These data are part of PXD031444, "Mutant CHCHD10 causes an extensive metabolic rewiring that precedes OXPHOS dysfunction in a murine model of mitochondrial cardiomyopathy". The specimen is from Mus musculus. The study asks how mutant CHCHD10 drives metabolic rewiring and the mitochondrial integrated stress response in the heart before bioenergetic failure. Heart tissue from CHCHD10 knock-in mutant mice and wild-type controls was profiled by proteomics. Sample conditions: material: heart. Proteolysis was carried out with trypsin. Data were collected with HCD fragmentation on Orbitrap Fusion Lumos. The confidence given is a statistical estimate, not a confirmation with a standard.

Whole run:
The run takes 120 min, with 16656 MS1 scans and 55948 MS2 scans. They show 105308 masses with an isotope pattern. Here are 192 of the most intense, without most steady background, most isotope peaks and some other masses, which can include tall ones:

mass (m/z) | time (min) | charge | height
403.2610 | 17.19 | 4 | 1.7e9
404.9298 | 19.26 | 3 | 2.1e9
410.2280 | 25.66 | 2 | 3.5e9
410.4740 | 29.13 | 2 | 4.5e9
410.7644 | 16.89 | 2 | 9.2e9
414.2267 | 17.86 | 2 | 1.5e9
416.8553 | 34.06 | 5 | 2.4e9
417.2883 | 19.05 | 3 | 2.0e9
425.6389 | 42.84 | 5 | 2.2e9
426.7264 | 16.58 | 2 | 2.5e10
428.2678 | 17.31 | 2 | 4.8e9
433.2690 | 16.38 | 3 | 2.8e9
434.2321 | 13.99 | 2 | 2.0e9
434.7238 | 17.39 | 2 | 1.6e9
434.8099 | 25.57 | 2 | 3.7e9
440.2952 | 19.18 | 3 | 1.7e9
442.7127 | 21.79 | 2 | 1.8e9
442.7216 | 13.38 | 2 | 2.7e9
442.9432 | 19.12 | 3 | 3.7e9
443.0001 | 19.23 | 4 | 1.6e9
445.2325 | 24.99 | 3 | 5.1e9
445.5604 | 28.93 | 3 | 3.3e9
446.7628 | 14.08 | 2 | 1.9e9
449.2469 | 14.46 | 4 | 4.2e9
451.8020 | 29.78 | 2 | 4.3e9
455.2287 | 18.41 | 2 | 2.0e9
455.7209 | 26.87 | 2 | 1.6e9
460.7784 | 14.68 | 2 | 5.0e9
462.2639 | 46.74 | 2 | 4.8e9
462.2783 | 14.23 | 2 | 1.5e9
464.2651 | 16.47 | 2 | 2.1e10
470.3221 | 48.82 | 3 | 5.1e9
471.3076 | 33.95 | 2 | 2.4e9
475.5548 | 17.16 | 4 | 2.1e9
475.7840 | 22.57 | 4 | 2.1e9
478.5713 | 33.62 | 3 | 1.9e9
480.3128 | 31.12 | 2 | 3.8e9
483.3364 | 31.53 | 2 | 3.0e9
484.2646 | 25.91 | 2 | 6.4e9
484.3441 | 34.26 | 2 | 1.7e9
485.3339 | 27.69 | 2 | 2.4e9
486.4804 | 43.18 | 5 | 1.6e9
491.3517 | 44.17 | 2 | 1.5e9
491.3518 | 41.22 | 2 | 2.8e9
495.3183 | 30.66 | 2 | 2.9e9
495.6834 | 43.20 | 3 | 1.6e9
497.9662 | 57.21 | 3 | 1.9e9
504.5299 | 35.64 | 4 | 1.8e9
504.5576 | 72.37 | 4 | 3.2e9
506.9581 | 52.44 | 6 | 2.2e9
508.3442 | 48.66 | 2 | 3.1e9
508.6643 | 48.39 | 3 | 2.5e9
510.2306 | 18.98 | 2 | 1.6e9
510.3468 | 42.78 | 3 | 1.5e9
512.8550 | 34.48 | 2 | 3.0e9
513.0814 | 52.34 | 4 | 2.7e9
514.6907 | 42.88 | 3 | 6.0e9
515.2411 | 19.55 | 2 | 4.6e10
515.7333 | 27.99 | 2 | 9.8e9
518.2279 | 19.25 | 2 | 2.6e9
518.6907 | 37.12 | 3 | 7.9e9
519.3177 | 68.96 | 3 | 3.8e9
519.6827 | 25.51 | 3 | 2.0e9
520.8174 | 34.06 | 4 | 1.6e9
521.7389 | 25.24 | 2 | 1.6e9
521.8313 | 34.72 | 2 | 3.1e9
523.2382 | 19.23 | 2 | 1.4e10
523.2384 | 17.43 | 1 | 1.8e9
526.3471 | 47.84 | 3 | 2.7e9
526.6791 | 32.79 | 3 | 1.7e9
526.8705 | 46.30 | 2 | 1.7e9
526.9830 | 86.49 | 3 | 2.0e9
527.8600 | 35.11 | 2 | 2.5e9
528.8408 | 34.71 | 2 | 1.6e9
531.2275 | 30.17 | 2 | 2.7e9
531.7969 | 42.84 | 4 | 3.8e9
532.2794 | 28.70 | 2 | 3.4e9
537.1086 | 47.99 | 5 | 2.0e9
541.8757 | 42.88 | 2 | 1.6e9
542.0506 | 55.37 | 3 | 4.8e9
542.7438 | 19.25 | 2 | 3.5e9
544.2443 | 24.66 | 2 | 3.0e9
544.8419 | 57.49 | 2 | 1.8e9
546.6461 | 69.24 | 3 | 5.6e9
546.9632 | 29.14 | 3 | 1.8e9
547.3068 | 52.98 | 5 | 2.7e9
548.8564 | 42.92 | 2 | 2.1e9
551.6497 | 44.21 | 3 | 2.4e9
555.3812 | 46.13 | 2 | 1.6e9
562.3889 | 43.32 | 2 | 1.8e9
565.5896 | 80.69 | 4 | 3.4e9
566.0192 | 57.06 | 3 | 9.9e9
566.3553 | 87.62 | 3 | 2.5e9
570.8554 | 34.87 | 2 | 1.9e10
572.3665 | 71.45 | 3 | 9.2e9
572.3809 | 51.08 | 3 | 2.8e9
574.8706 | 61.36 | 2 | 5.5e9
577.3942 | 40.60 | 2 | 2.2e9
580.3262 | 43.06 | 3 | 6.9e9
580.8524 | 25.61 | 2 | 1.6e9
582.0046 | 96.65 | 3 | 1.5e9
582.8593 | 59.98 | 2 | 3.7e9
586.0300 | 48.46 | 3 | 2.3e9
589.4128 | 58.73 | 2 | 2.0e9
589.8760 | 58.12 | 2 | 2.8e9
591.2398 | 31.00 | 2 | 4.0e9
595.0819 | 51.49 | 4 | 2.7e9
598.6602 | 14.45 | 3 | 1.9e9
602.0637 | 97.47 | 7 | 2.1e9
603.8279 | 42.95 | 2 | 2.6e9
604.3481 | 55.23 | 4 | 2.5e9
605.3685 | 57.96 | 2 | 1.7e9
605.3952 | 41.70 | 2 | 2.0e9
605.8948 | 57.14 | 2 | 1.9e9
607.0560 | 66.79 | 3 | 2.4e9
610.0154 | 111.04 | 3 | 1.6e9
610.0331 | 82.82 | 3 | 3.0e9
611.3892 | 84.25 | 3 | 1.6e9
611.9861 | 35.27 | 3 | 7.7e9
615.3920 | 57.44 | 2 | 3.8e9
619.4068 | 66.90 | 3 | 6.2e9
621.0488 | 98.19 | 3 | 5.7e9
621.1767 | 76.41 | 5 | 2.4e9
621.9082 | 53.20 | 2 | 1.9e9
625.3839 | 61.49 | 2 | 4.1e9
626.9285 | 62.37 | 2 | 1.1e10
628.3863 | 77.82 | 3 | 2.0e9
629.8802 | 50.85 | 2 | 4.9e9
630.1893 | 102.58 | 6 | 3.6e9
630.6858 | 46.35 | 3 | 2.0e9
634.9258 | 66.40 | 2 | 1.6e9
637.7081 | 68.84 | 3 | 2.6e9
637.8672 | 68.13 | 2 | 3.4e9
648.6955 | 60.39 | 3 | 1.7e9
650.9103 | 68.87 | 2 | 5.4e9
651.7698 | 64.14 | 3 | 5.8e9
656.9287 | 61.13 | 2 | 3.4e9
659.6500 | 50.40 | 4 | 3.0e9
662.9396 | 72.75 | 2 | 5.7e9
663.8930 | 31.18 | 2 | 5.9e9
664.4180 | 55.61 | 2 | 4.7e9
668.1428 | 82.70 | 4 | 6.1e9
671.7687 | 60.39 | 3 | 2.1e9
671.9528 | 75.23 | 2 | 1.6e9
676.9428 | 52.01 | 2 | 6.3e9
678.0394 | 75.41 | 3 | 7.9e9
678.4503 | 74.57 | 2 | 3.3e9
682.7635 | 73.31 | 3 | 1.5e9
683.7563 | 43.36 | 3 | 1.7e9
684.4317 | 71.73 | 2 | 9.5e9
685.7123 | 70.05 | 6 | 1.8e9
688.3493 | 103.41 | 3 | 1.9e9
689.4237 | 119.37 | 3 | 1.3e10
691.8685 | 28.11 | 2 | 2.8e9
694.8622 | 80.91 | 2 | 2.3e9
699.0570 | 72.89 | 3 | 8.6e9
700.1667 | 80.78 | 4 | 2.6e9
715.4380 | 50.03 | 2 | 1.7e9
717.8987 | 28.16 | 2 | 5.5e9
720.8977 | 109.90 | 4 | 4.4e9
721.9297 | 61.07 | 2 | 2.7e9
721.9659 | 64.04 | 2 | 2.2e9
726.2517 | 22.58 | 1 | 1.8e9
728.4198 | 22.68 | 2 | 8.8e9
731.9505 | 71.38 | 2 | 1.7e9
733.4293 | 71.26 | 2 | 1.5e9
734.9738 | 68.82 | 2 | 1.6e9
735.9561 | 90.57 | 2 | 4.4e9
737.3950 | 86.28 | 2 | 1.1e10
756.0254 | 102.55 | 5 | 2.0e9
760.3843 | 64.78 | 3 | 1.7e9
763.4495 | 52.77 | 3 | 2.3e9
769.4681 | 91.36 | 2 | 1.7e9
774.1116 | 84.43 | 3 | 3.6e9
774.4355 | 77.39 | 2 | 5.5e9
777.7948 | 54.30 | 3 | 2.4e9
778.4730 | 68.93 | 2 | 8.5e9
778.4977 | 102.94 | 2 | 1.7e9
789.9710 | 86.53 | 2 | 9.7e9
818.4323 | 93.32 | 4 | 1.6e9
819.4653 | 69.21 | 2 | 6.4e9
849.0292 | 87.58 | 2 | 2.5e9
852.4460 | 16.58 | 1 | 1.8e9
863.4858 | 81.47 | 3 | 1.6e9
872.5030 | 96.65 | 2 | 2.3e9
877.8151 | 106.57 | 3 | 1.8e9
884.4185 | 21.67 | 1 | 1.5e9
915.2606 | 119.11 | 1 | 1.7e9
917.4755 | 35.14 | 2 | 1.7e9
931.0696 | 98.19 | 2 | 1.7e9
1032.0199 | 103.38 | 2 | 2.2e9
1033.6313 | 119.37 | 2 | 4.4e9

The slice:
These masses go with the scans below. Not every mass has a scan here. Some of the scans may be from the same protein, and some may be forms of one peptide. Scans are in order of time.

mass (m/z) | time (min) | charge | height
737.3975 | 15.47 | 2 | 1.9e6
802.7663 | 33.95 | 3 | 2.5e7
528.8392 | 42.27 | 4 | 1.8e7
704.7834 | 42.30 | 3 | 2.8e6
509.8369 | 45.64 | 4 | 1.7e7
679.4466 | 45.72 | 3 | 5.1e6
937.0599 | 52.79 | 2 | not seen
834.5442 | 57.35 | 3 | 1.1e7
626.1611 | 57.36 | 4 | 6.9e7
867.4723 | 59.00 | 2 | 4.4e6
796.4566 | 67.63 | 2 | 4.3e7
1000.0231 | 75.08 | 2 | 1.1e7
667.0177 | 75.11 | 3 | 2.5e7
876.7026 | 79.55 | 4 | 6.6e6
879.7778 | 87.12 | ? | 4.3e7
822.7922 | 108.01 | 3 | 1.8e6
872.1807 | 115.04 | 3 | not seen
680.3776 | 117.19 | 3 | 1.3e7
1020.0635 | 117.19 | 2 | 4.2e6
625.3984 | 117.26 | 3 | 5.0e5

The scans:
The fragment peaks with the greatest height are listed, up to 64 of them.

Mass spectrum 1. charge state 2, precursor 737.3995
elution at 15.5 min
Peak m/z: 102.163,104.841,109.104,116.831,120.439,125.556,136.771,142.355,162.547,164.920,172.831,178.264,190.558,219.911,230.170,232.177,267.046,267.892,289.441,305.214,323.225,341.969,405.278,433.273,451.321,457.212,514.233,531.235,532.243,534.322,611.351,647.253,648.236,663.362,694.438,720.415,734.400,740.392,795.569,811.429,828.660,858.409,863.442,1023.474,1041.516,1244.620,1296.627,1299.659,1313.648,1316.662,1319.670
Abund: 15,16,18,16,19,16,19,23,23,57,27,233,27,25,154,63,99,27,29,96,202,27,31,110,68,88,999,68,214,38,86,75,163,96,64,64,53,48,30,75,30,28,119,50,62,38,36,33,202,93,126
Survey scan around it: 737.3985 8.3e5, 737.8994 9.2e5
Best match: [TMTpro]-QTEAEC[Carbamidomethyl]K[TMTpro]
Probability: 99%
Peak assignments:
305.214,tag ion
405.278,a1
433.273,b1
451.321,y1
534.322,b2
611.351,y2
663.362,b3
734.400,b4
740.392,y3
811.429,y4
863.442,b5
1023.474,b6
1041.516,y6

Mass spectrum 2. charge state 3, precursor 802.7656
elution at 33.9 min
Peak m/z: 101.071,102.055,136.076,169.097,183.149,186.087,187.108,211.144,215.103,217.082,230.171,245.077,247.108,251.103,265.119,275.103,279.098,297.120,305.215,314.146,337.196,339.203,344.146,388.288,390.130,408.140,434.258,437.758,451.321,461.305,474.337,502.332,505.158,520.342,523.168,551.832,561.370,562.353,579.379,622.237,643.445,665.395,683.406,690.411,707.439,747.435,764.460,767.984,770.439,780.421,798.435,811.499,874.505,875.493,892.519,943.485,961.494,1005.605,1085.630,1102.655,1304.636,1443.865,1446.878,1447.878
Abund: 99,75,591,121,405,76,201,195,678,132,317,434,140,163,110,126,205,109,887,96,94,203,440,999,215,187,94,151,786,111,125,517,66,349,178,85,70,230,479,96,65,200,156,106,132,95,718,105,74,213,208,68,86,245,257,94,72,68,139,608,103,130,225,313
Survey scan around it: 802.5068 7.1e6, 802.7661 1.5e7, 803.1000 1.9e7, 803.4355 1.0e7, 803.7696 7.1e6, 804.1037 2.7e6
Best match: unknown

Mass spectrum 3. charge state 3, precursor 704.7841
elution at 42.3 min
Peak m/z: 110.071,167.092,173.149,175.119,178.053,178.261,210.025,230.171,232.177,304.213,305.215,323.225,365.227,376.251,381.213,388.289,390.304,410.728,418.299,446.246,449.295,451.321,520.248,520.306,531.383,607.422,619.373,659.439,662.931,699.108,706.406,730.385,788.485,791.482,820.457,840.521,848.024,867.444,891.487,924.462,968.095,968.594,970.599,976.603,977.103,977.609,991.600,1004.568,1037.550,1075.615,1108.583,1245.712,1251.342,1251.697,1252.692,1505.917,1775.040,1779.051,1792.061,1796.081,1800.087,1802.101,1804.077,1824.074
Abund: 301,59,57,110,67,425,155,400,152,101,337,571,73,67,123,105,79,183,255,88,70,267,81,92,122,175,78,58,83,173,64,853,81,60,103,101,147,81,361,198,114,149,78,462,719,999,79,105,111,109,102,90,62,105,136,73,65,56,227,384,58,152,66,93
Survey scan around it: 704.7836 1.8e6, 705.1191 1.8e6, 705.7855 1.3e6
Best match: [TMTpro]-LIQEGK[TMTpro]LDRK[TMTpro]
Probability: 90%
Peak assignments:
304.213,y2++
305.215,tag ion
390.304,a1
418.299,b1
451.321,y1
531.383,b2
607.422,y2
659.439,b3
662.931,y6++
699.108,p-NH3+++
788.485,b4
791.482,y8++
848.024,y9++
1505.917,b8

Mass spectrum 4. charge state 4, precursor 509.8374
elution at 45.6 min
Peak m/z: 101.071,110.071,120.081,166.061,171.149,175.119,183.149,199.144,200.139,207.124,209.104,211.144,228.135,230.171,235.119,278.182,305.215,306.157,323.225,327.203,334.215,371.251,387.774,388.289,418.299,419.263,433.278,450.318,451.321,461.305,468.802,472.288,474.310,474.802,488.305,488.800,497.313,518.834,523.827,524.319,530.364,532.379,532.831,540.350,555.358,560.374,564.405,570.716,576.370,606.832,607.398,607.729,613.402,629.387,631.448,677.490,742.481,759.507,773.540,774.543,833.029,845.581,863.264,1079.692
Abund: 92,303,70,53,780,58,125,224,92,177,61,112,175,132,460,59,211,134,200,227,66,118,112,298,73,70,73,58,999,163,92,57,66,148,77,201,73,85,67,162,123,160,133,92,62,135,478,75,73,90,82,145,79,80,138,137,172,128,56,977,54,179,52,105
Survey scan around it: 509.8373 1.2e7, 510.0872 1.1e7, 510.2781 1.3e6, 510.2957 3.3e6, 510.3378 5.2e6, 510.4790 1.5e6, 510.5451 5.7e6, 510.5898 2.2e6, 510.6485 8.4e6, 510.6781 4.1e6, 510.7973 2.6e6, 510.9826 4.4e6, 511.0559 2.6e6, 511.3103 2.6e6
Best match: VVQVVK[TMTpro]PHAPLIK[TMTpro]
Probability: 99%
Peak assignments:
101.071,imm(Q)
110.071,imm(H)
171.149,a2
183.149,int. PL-CO
199.144,b2
200.139,int. VQ-CO
207.124,int. PH-CO
209.104,int. HA
211.144,int. PL
228.135,int. VQ
235.119,int. PH
305.215,tag ion
306.157,int. PHA
327.203,b3
387.774,y4++
451.321,y1
530.364,int. K[TMTpro]P
532.379,int. VK[TMTpro]
540.350,y7++
564.405,y2
570.716,y10+++
613.402,y11+++
631.448,int. VVK[TMTpro]
677.490,y3
759.507,int. QVVK[TMTpro]
774.543,y4
845.581,y5
1079.692,y7

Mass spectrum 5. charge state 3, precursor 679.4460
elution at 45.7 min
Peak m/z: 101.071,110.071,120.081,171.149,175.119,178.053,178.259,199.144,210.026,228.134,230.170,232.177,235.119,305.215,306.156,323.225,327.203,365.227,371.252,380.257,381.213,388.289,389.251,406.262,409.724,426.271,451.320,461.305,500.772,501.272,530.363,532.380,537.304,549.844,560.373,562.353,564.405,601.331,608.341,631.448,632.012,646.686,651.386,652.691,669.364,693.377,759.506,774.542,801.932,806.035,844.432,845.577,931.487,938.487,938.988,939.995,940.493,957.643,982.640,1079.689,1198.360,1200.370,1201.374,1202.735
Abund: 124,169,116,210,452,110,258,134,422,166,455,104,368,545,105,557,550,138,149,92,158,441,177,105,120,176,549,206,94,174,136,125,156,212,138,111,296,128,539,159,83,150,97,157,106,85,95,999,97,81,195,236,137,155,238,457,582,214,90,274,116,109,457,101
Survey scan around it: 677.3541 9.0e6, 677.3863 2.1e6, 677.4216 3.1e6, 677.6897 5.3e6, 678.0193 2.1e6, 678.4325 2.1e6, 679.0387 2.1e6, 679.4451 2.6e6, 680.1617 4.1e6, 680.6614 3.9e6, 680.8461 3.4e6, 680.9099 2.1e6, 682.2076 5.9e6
Same neutral mass as scan 4, at another charge and at about the same time. Recurring here: scan 4's b2, b3, y1, y2, y4, y5 and y7.
Best match: VVQVVK[TMTpro]PHAPLIK[TMTpro]
Probability: 99%
Peak assignments:
101.071,imm(Q)
110.071,imm(H)
171.149,a2
199.144,b2
305.215,tag ion
306.156,int. PHA
327.203,b3
426.271,b4
451.320,y1
564.405,y2
631.448,int. VVK[TMTpro]
759.506,int. QVVK[TMTpro]
774.542,y4
806.035,y9++
845.577,y5
957.643,b6
982.640,y6
1079.689,y7

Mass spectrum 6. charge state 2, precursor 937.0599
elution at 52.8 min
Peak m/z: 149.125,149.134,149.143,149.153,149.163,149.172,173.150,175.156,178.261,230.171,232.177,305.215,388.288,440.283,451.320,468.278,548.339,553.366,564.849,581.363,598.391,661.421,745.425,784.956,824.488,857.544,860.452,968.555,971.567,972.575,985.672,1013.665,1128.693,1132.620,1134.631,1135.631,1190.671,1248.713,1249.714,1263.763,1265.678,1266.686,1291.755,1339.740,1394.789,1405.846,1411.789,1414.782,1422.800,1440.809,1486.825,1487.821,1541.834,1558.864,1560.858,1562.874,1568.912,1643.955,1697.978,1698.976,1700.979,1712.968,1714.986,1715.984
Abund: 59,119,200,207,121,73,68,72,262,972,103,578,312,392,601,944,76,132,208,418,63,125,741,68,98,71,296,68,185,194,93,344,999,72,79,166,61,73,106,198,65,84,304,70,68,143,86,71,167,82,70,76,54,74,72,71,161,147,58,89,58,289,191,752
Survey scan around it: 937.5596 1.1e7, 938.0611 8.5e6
Best match: [TMTpro]-YIK[TMTpro]DYMK[TMTpro]
Probability: 99%
Peak assignments:
305.215,tag ion
440.283,a1
451.320,y1
468.278,b1
548.339,int. K[TMTpro]D
553.366,a2
564.849,b4++
581.363,b2
661.421,int. IK[TMTpro]D
745.425,y3
824.488,int. IK[TMTpro]DY
860.452,y4
985.672,a3
1013.665,b3
1128.693,b4
1263.763,a5
1291.755,b5
1405.846,y6
1422.800,b6

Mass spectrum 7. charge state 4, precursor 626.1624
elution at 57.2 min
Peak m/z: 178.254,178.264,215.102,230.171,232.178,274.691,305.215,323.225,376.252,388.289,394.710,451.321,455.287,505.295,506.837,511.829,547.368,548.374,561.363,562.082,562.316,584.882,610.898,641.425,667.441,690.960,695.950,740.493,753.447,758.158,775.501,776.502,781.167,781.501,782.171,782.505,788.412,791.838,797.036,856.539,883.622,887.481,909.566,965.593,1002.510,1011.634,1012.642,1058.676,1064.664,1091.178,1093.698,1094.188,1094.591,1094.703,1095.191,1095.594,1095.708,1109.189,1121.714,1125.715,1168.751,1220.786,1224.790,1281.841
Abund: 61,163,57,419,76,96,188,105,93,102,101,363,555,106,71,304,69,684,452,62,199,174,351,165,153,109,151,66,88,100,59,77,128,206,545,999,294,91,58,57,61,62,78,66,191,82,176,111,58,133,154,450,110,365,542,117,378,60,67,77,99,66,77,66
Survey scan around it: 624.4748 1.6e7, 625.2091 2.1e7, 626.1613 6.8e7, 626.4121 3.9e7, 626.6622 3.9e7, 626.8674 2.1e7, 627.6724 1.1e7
Best match: [TMTpro]-GK[TMTpro]DIVVLGVEK[TMTpro]K[TMTpro]
Probability: 99%
Peak assignments:
305.215,tag ion
451.321,y1
455.287,b3++
506.837,y3++
511.829,b4++
547.368,y4-H2O++
561.363,b5++
584.882,y5++
610.898,b6++
641.425,y6++
667.441,b7++
690.960,y7++
695.950,b8++
740.493,y8++
797.036,y9++
883.622,y2
909.566,b3
1094.703,y4-NH3
1095.708,y4-NH3 iso1
1121.714,b5
1168.751,y5
1220.786,b6
1281.841,y6
Another precursor seems to contribute: [TMTpro]-AEGPEVDVNLPK[TMTpro]/3 at m/z 626.03, with b2 505.295, y2 548.374, b3 562.316, y4 775.501, b5 788.412, b6 887.481, b7 1002.510

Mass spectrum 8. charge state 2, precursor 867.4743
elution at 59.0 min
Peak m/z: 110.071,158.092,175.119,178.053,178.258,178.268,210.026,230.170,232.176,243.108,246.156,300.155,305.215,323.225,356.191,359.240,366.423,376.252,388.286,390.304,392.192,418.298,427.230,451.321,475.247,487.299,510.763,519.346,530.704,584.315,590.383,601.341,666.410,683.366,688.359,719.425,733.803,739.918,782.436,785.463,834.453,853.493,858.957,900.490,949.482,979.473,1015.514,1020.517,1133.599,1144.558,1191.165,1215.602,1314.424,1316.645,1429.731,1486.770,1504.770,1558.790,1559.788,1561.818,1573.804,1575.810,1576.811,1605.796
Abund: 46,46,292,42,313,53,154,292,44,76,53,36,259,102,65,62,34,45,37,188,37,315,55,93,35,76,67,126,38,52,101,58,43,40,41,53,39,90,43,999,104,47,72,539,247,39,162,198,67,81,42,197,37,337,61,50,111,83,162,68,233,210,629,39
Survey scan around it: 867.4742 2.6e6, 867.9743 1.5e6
Best match: [TMTpro]-LTAEDDALNQIAR
Probability: 99%
Peak assignments:
158.092,y1-NH3
175.119,y1
243.108,int. NQ
246.156,y2
300.155,int. DAL
305.215,tag ion
356.191,int. LNQ
359.240,y3
390.304,a1
418.298,b1
427.230,int. ALNQ
487.299,y4
519.346,b2
584.315,y5-NH3
590.383,b3
601.341,y5
719.425,b4
785.463,y7
834.453,b5
858.957,p-NH3++
900.490,y8
949.482,b6
1015.514,y9
1020.517,b7
1133.599,b8
1144.558,y10
1215.602,y11
1316.645,y12

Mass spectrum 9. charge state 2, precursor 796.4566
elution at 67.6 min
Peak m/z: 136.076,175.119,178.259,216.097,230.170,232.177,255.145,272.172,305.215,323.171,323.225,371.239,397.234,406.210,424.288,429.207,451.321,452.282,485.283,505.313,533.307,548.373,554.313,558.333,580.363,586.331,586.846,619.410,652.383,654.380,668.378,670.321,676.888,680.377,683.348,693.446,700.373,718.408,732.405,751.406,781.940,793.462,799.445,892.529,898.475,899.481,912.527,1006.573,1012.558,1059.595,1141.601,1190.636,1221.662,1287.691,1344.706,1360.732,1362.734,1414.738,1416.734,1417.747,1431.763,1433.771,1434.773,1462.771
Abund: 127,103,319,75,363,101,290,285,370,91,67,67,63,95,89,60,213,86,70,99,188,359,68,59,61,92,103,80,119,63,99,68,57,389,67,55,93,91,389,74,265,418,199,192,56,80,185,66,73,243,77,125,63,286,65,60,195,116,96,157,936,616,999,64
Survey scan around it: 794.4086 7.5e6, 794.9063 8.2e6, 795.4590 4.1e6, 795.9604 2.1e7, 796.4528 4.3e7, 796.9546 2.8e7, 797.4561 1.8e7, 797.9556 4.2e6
Best match: [TMTpro]-PMFIVNTNVPR
Probability: 90%
Peak assignments:
175.119,y1
255.145,y2-NH3
272.172,y2
305.215,tag ion
371.239,y3
429.207,int. VNTN
485.283,y4
505.313,a2
533.307,b2
586.331,y5
652.383,a3
680.377,b3
683.348,y6-NH3
700.373,y6
793.462,b4
799.445,y7
892.529,b5
912.527,y8
1006.573,b6
1059.595,y9
1190.636,y10
1221.662,b8

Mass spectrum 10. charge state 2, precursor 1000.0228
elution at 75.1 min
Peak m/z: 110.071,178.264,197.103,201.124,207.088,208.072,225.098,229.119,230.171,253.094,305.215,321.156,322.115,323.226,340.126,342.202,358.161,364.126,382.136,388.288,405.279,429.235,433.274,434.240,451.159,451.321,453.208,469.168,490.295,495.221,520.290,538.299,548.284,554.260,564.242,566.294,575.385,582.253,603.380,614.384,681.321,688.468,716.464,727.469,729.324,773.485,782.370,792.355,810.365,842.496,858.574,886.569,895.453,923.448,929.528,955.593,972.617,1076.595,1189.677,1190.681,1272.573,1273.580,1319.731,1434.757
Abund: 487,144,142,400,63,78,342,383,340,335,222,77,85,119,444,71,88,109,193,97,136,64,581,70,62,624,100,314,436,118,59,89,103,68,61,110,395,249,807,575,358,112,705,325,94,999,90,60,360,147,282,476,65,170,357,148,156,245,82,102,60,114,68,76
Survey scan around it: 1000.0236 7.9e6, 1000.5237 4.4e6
Best match: DLISHDELFSDIYK[TMTpro]
Probability: 99%
Peak assignments:
110.071,imm(H)
201.124,a2
229.119,b2
305.215,tag ion
322.115,int. SHD-H2O
340.126,int. SHD
342.202,b3
358.161,int. DEL
364.126,int. HDE-H2O
382.136,int. HDE
429.235,b4
451.321,y1
453.208,int. ISHD
469.168,int. SHDE
495.221,int. HDEL
538.299,a5
548.284,b5-H2O
566.294,b5
614.384,y2
681.321,b6
727.469,y3
782.370,a7
792.355,b7-H2O
810.365,b7
842.496,y4
895.453,a8
923.448,b8
929.528,y5
1076.595,y6
1189.677,y7
1190.681,y7 iso1
1272.573,b11

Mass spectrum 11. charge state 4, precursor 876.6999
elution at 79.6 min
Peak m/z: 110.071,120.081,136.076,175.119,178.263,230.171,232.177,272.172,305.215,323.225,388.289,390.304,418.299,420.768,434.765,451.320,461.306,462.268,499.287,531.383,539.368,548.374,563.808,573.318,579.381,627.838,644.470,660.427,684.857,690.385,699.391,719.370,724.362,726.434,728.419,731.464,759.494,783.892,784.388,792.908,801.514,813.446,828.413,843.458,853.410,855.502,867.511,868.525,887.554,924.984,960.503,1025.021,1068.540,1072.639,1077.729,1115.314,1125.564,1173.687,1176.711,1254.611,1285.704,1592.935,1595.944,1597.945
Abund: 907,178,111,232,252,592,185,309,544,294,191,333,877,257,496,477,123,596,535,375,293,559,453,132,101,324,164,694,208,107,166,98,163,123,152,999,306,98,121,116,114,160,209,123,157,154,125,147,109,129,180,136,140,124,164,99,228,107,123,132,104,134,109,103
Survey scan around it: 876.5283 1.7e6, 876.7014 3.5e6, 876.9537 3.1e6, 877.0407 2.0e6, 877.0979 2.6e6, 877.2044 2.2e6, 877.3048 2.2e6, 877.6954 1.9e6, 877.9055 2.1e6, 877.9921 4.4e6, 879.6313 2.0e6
Best match: [TMTpro]-LLEAHEEQNSEAYTEAVK[TMTpro]EFDSISR
Probability: 99%
Peak assignments:
110.071,imm(H)
120.081,imm(F)
136.076,imm(Y)
175.119,y1
305.215,tag ion
390.304,a1
418.299,b1
434.765,b5++
462.268,y4
499.287,b6++
531.383,b2
563.808,b7++
627.838,b8++
660.427,b3
684.857,b9++
719.370,b10-H2O++
724.362,y6
728.419,y10++
731.464,b4
783.892,b11-H2O++
784.388,b11-NH3++
828.413,b12++
843.458,y12++
853.410,y7
868.525,b5
924.984,y13++
960.503,y14++
1025.021,y15++
1068.540,y16++
1125.564,y17++
1285.704,y8

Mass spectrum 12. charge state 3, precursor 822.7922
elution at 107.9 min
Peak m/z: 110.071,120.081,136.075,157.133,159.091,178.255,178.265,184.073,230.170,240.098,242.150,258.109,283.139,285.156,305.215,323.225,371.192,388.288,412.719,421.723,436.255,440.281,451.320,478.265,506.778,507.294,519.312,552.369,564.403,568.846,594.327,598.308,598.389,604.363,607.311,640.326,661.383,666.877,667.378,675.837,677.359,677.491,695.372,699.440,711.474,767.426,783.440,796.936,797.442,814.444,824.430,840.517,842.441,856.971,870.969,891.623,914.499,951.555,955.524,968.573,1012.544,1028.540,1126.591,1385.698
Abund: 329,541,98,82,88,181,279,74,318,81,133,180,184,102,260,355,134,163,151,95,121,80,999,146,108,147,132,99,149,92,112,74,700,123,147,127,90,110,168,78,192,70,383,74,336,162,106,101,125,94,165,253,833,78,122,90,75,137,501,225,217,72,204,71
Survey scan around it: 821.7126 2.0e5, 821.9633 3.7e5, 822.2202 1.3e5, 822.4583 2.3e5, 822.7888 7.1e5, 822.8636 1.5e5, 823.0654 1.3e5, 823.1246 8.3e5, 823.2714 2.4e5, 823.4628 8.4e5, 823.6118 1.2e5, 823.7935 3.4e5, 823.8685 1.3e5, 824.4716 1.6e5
Best match: [TMTpro]-MASTFIGNSTAIQELFK[TMTpro]
Probability: 90%
Next best: [TMTpro]-MSATFIGNSTAIQELFK[TMTpro] (prob. 5%)
The evidence is split between these peptides.
Peak assignments (top candidate):
120.081,imm(F)
240.098,int. QE-H2O
242.150,int. IQ
258.109,int. QE
285.156,int. IGN
305.215,tag ion
371.192,int. IQE
436.255,b1
451.320,y1
507.294,b2
594.327,b3
598.389,y2
667.378,a4
677.359,b4-H2O
695.372,b4
711.474,y3
814.444,a5
824.430,b5-H2O
840.517,y4
842.441,b5
951.555,y5-NH3
955.524,b6
968.573,y5
1012.544,b7
1126.591,b8
1385.698,b11

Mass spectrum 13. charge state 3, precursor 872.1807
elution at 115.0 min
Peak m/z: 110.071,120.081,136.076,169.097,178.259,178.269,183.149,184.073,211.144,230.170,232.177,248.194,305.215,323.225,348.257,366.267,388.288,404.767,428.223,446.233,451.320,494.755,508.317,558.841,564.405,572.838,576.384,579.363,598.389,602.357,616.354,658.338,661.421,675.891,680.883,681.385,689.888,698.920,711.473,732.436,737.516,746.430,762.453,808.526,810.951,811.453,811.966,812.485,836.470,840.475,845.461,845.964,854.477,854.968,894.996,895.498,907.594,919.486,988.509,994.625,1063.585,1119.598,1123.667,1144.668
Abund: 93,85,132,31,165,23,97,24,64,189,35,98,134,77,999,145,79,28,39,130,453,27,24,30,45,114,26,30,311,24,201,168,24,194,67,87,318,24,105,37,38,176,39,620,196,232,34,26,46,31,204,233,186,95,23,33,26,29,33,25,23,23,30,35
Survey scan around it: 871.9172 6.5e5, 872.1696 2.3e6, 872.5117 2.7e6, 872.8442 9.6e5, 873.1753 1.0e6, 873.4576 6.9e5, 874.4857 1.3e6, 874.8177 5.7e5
Best match: [TMTpro]-K[TMTpro]MFESFIESVPLFK[TMTpro]
Probability: 99%
Peak assignments:
120.081,imm(F)
183.149,int. PL-CO
211.144,int. PL
305.215,tag ion
404.767,y4++
451.320,y1
508.317,b3++
572.838,b4++
598.389,y2
616.354,b5++
680.883,b6-H2O++
681.385,b6-H2O++ iso1
689.888,b6++
711.473,y3
737.516,b1
746.430,b7++
808.526,y4
810.951,b8++
811.453,b8++ iso1
845.461,b9-H2O++
845.964,b9-H2O++ iso1
894.996,b10-H2O++
895.498,b10-H2O++ iso1
907.594,y5
994.625,y6
1123.667,y7
1144.668,b4

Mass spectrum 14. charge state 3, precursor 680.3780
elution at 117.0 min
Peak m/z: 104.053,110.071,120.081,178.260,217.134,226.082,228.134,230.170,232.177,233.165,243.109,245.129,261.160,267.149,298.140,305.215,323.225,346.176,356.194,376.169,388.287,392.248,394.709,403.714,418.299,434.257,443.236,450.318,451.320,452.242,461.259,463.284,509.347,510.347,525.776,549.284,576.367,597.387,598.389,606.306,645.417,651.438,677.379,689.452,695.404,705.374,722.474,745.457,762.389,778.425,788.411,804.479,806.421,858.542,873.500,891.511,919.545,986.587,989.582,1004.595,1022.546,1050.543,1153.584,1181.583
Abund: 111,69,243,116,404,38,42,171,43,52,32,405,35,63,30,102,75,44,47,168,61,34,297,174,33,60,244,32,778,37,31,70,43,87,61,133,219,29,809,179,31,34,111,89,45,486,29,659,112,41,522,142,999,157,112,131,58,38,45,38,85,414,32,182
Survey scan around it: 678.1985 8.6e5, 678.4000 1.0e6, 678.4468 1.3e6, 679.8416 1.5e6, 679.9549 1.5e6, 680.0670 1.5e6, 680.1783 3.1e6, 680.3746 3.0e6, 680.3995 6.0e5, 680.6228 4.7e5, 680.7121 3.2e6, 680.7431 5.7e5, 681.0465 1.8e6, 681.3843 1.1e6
Best match: [TMTpro]-EDGVTPFMIFFK[TMTpro]
Probability: 99%
Peak assignments:
104.053,imm(M)
120.081,imm(F)
217.134,int. PF-CO
233.165,int. IF-CO
245.129,int. PF
261.160,int. IF
305.215,tag ion
346.176,int. TPF
376.169,int. PFM
434.257,b1
451.320,y1
549.284,b2
598.389,y2
606.306,b3
677.379,a4
705.374,b4
745.457,y3
778.425,a5
788.411,b5-H2O
806.421,b5
858.542,y4
989.582,y5
1022.546,a7
1050.543,b7
1153.584,a8
1181.583,b8

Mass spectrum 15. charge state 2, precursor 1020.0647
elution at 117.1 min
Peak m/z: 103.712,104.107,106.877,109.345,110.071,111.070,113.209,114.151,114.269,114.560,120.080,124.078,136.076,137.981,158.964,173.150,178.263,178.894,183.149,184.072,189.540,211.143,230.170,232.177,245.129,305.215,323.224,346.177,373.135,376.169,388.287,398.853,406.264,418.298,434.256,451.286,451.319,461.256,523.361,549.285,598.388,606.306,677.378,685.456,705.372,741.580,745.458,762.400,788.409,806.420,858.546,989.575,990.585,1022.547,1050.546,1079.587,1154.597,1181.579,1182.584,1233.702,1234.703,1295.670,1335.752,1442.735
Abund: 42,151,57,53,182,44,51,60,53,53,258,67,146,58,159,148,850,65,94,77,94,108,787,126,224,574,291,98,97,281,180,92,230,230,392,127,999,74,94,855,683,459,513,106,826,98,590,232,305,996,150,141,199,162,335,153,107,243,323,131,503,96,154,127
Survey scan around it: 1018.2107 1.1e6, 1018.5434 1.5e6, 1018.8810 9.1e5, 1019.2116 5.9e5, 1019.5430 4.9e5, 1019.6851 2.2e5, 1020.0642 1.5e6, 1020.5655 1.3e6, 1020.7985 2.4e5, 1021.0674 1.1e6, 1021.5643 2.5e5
Same neutral mass as scan 14, at another charge and at about the same time. Recurring here: that scan's b5, b7, b8, y1, y2, y3, y4 and y5.
Best match: [TMTpro]-EDGVTPFMIFFK[TMTpro]
Probability: 99%
Peak assignments:
120.080,imm(F)
245.129,int. PF
305.215,tag ion
346.177,int. TPF
376.169,int. PFM
406.264,a1
434.256,b1
451.319,y1
549.285,b2
598.388,y2
606.306,b3
677.378,a4
705.372,b4
745.458,y3
788.409,b5-H2O
806.420,b5
858.546,y4
989.575,y5
1022.547,a7
1050.546,b7
1181.579,b8
1182.584,b8 iso1
1233.702,y7

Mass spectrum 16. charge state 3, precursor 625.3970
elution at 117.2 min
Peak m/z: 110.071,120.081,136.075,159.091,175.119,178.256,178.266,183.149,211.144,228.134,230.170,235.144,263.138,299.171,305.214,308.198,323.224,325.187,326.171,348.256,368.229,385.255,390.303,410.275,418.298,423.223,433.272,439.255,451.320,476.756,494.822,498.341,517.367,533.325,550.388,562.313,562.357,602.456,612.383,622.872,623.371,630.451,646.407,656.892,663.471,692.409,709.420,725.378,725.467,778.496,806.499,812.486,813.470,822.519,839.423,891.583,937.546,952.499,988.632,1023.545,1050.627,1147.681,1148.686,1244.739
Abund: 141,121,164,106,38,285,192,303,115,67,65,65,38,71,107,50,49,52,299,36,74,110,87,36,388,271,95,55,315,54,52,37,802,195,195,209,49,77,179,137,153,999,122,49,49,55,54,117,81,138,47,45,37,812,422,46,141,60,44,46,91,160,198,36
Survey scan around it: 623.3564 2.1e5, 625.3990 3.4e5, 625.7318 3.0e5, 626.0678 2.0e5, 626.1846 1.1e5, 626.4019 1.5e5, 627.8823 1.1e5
Best match: [TMTpro]-LVLPPLDPLNLPLR
Probability: 99%
Peak assignments:
175.119,y1
183.149,int. LP-CO
211.144,int. LP
228.134,int. LN
305.214,tag ion
308.198,int. LPP
325.187,int. PLN
326.171,int. PLD
368.229,y3-NH3
385.255,y3
390.303,a1
418.298,b1
423.223,int. PPLD
439.255,int. LDPL
498.341,y4
517.367,b2
602.456,a3
612.383,y5
622.872,y11++
623.371,y11++ iso1
630.451,b3
725.467,y6
822.519,y7
937.546,y8
1050.627,y9
1147.681,y10
1148.686,y10 iso1
1244.739,y11

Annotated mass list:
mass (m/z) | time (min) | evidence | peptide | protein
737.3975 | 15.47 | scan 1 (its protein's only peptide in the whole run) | [TMTpro]-QTEAEC[Carbamidomethyl]K[TMTpro] | Cacna1c (rests on one peptide)
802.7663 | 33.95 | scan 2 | unknown | -
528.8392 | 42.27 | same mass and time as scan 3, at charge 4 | [TMTpro]-LIQEGK[TMTpro]LDRK[TMTpro] | Ndufb4
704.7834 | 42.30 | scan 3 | [TMTpro]-LIQEGK[TMTpro]LDRK[TMTpro] | Ndufb4
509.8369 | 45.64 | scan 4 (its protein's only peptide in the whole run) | VVQVVK[TMTpro]PHAPLIK[TMTpro] | Kgd4 (rests on one peptide)
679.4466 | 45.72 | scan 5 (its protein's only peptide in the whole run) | VVQVVK[TMTpro]PHAPLIK[TMTpro] | Kgd4 (rests on one peptide)
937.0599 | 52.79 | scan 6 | [TMTpro]-YIK[TMTpro]DYMK[TMTpro] | Tpt1
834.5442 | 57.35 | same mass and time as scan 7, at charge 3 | [TMTpro]-GK[TMTpro]DIVVLGVEK[TMTpro]K[TMTpro] | Psma7
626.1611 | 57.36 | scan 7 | [TMTpro]-GK[TMTpro]DIVVLGVEK[TMTpro]K[TMTpro] | Psma7
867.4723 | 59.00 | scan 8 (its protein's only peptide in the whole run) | [TMTpro]-LTAEDDALNQIAR | Lrrfip1 (rests on one peptide)
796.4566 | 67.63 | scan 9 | [TMTpro]-PMFIVNTNVPR | Mif
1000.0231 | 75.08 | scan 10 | DLISHDELFSDIYK[TMTpro] | Tpt1
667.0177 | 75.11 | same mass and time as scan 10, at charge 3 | DLISHDELFSDIYK[TMTpro] | Tpt1
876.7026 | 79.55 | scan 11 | [TMTpro]-LLEAHEEQNSEAYTEAVK[TMTpro]EFDSISR | Napb
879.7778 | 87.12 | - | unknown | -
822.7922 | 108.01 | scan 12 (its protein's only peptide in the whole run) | [TMTpro]-MASTFIGNSTAIQELFK[TMTpro] | Tubb6 (rests on one peptide)
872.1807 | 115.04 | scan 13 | [TMTpro]-K[TMTpro]MFESFIESVPLFK[TMTpro] | Prkar2a
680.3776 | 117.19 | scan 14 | [TMTpro]-EDGVTPFMIFFK[TMTpro] | Tpt1
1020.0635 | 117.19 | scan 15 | [TMTpro]-EDGVTPFMIFFK[TMTpro] | Tpt1
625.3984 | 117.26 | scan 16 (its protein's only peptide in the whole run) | [TMTpro]-LVLPPLDPLNLPLR | Skic2 (rests on one peptide)

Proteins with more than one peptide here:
- Scans 6, 10, 14 and 15: 3 peptides of Translationally-controlled tumor protein (Tpt1, P63028). These scans cover residues 6-19, 91-97 and 153-164 of its 172 residues.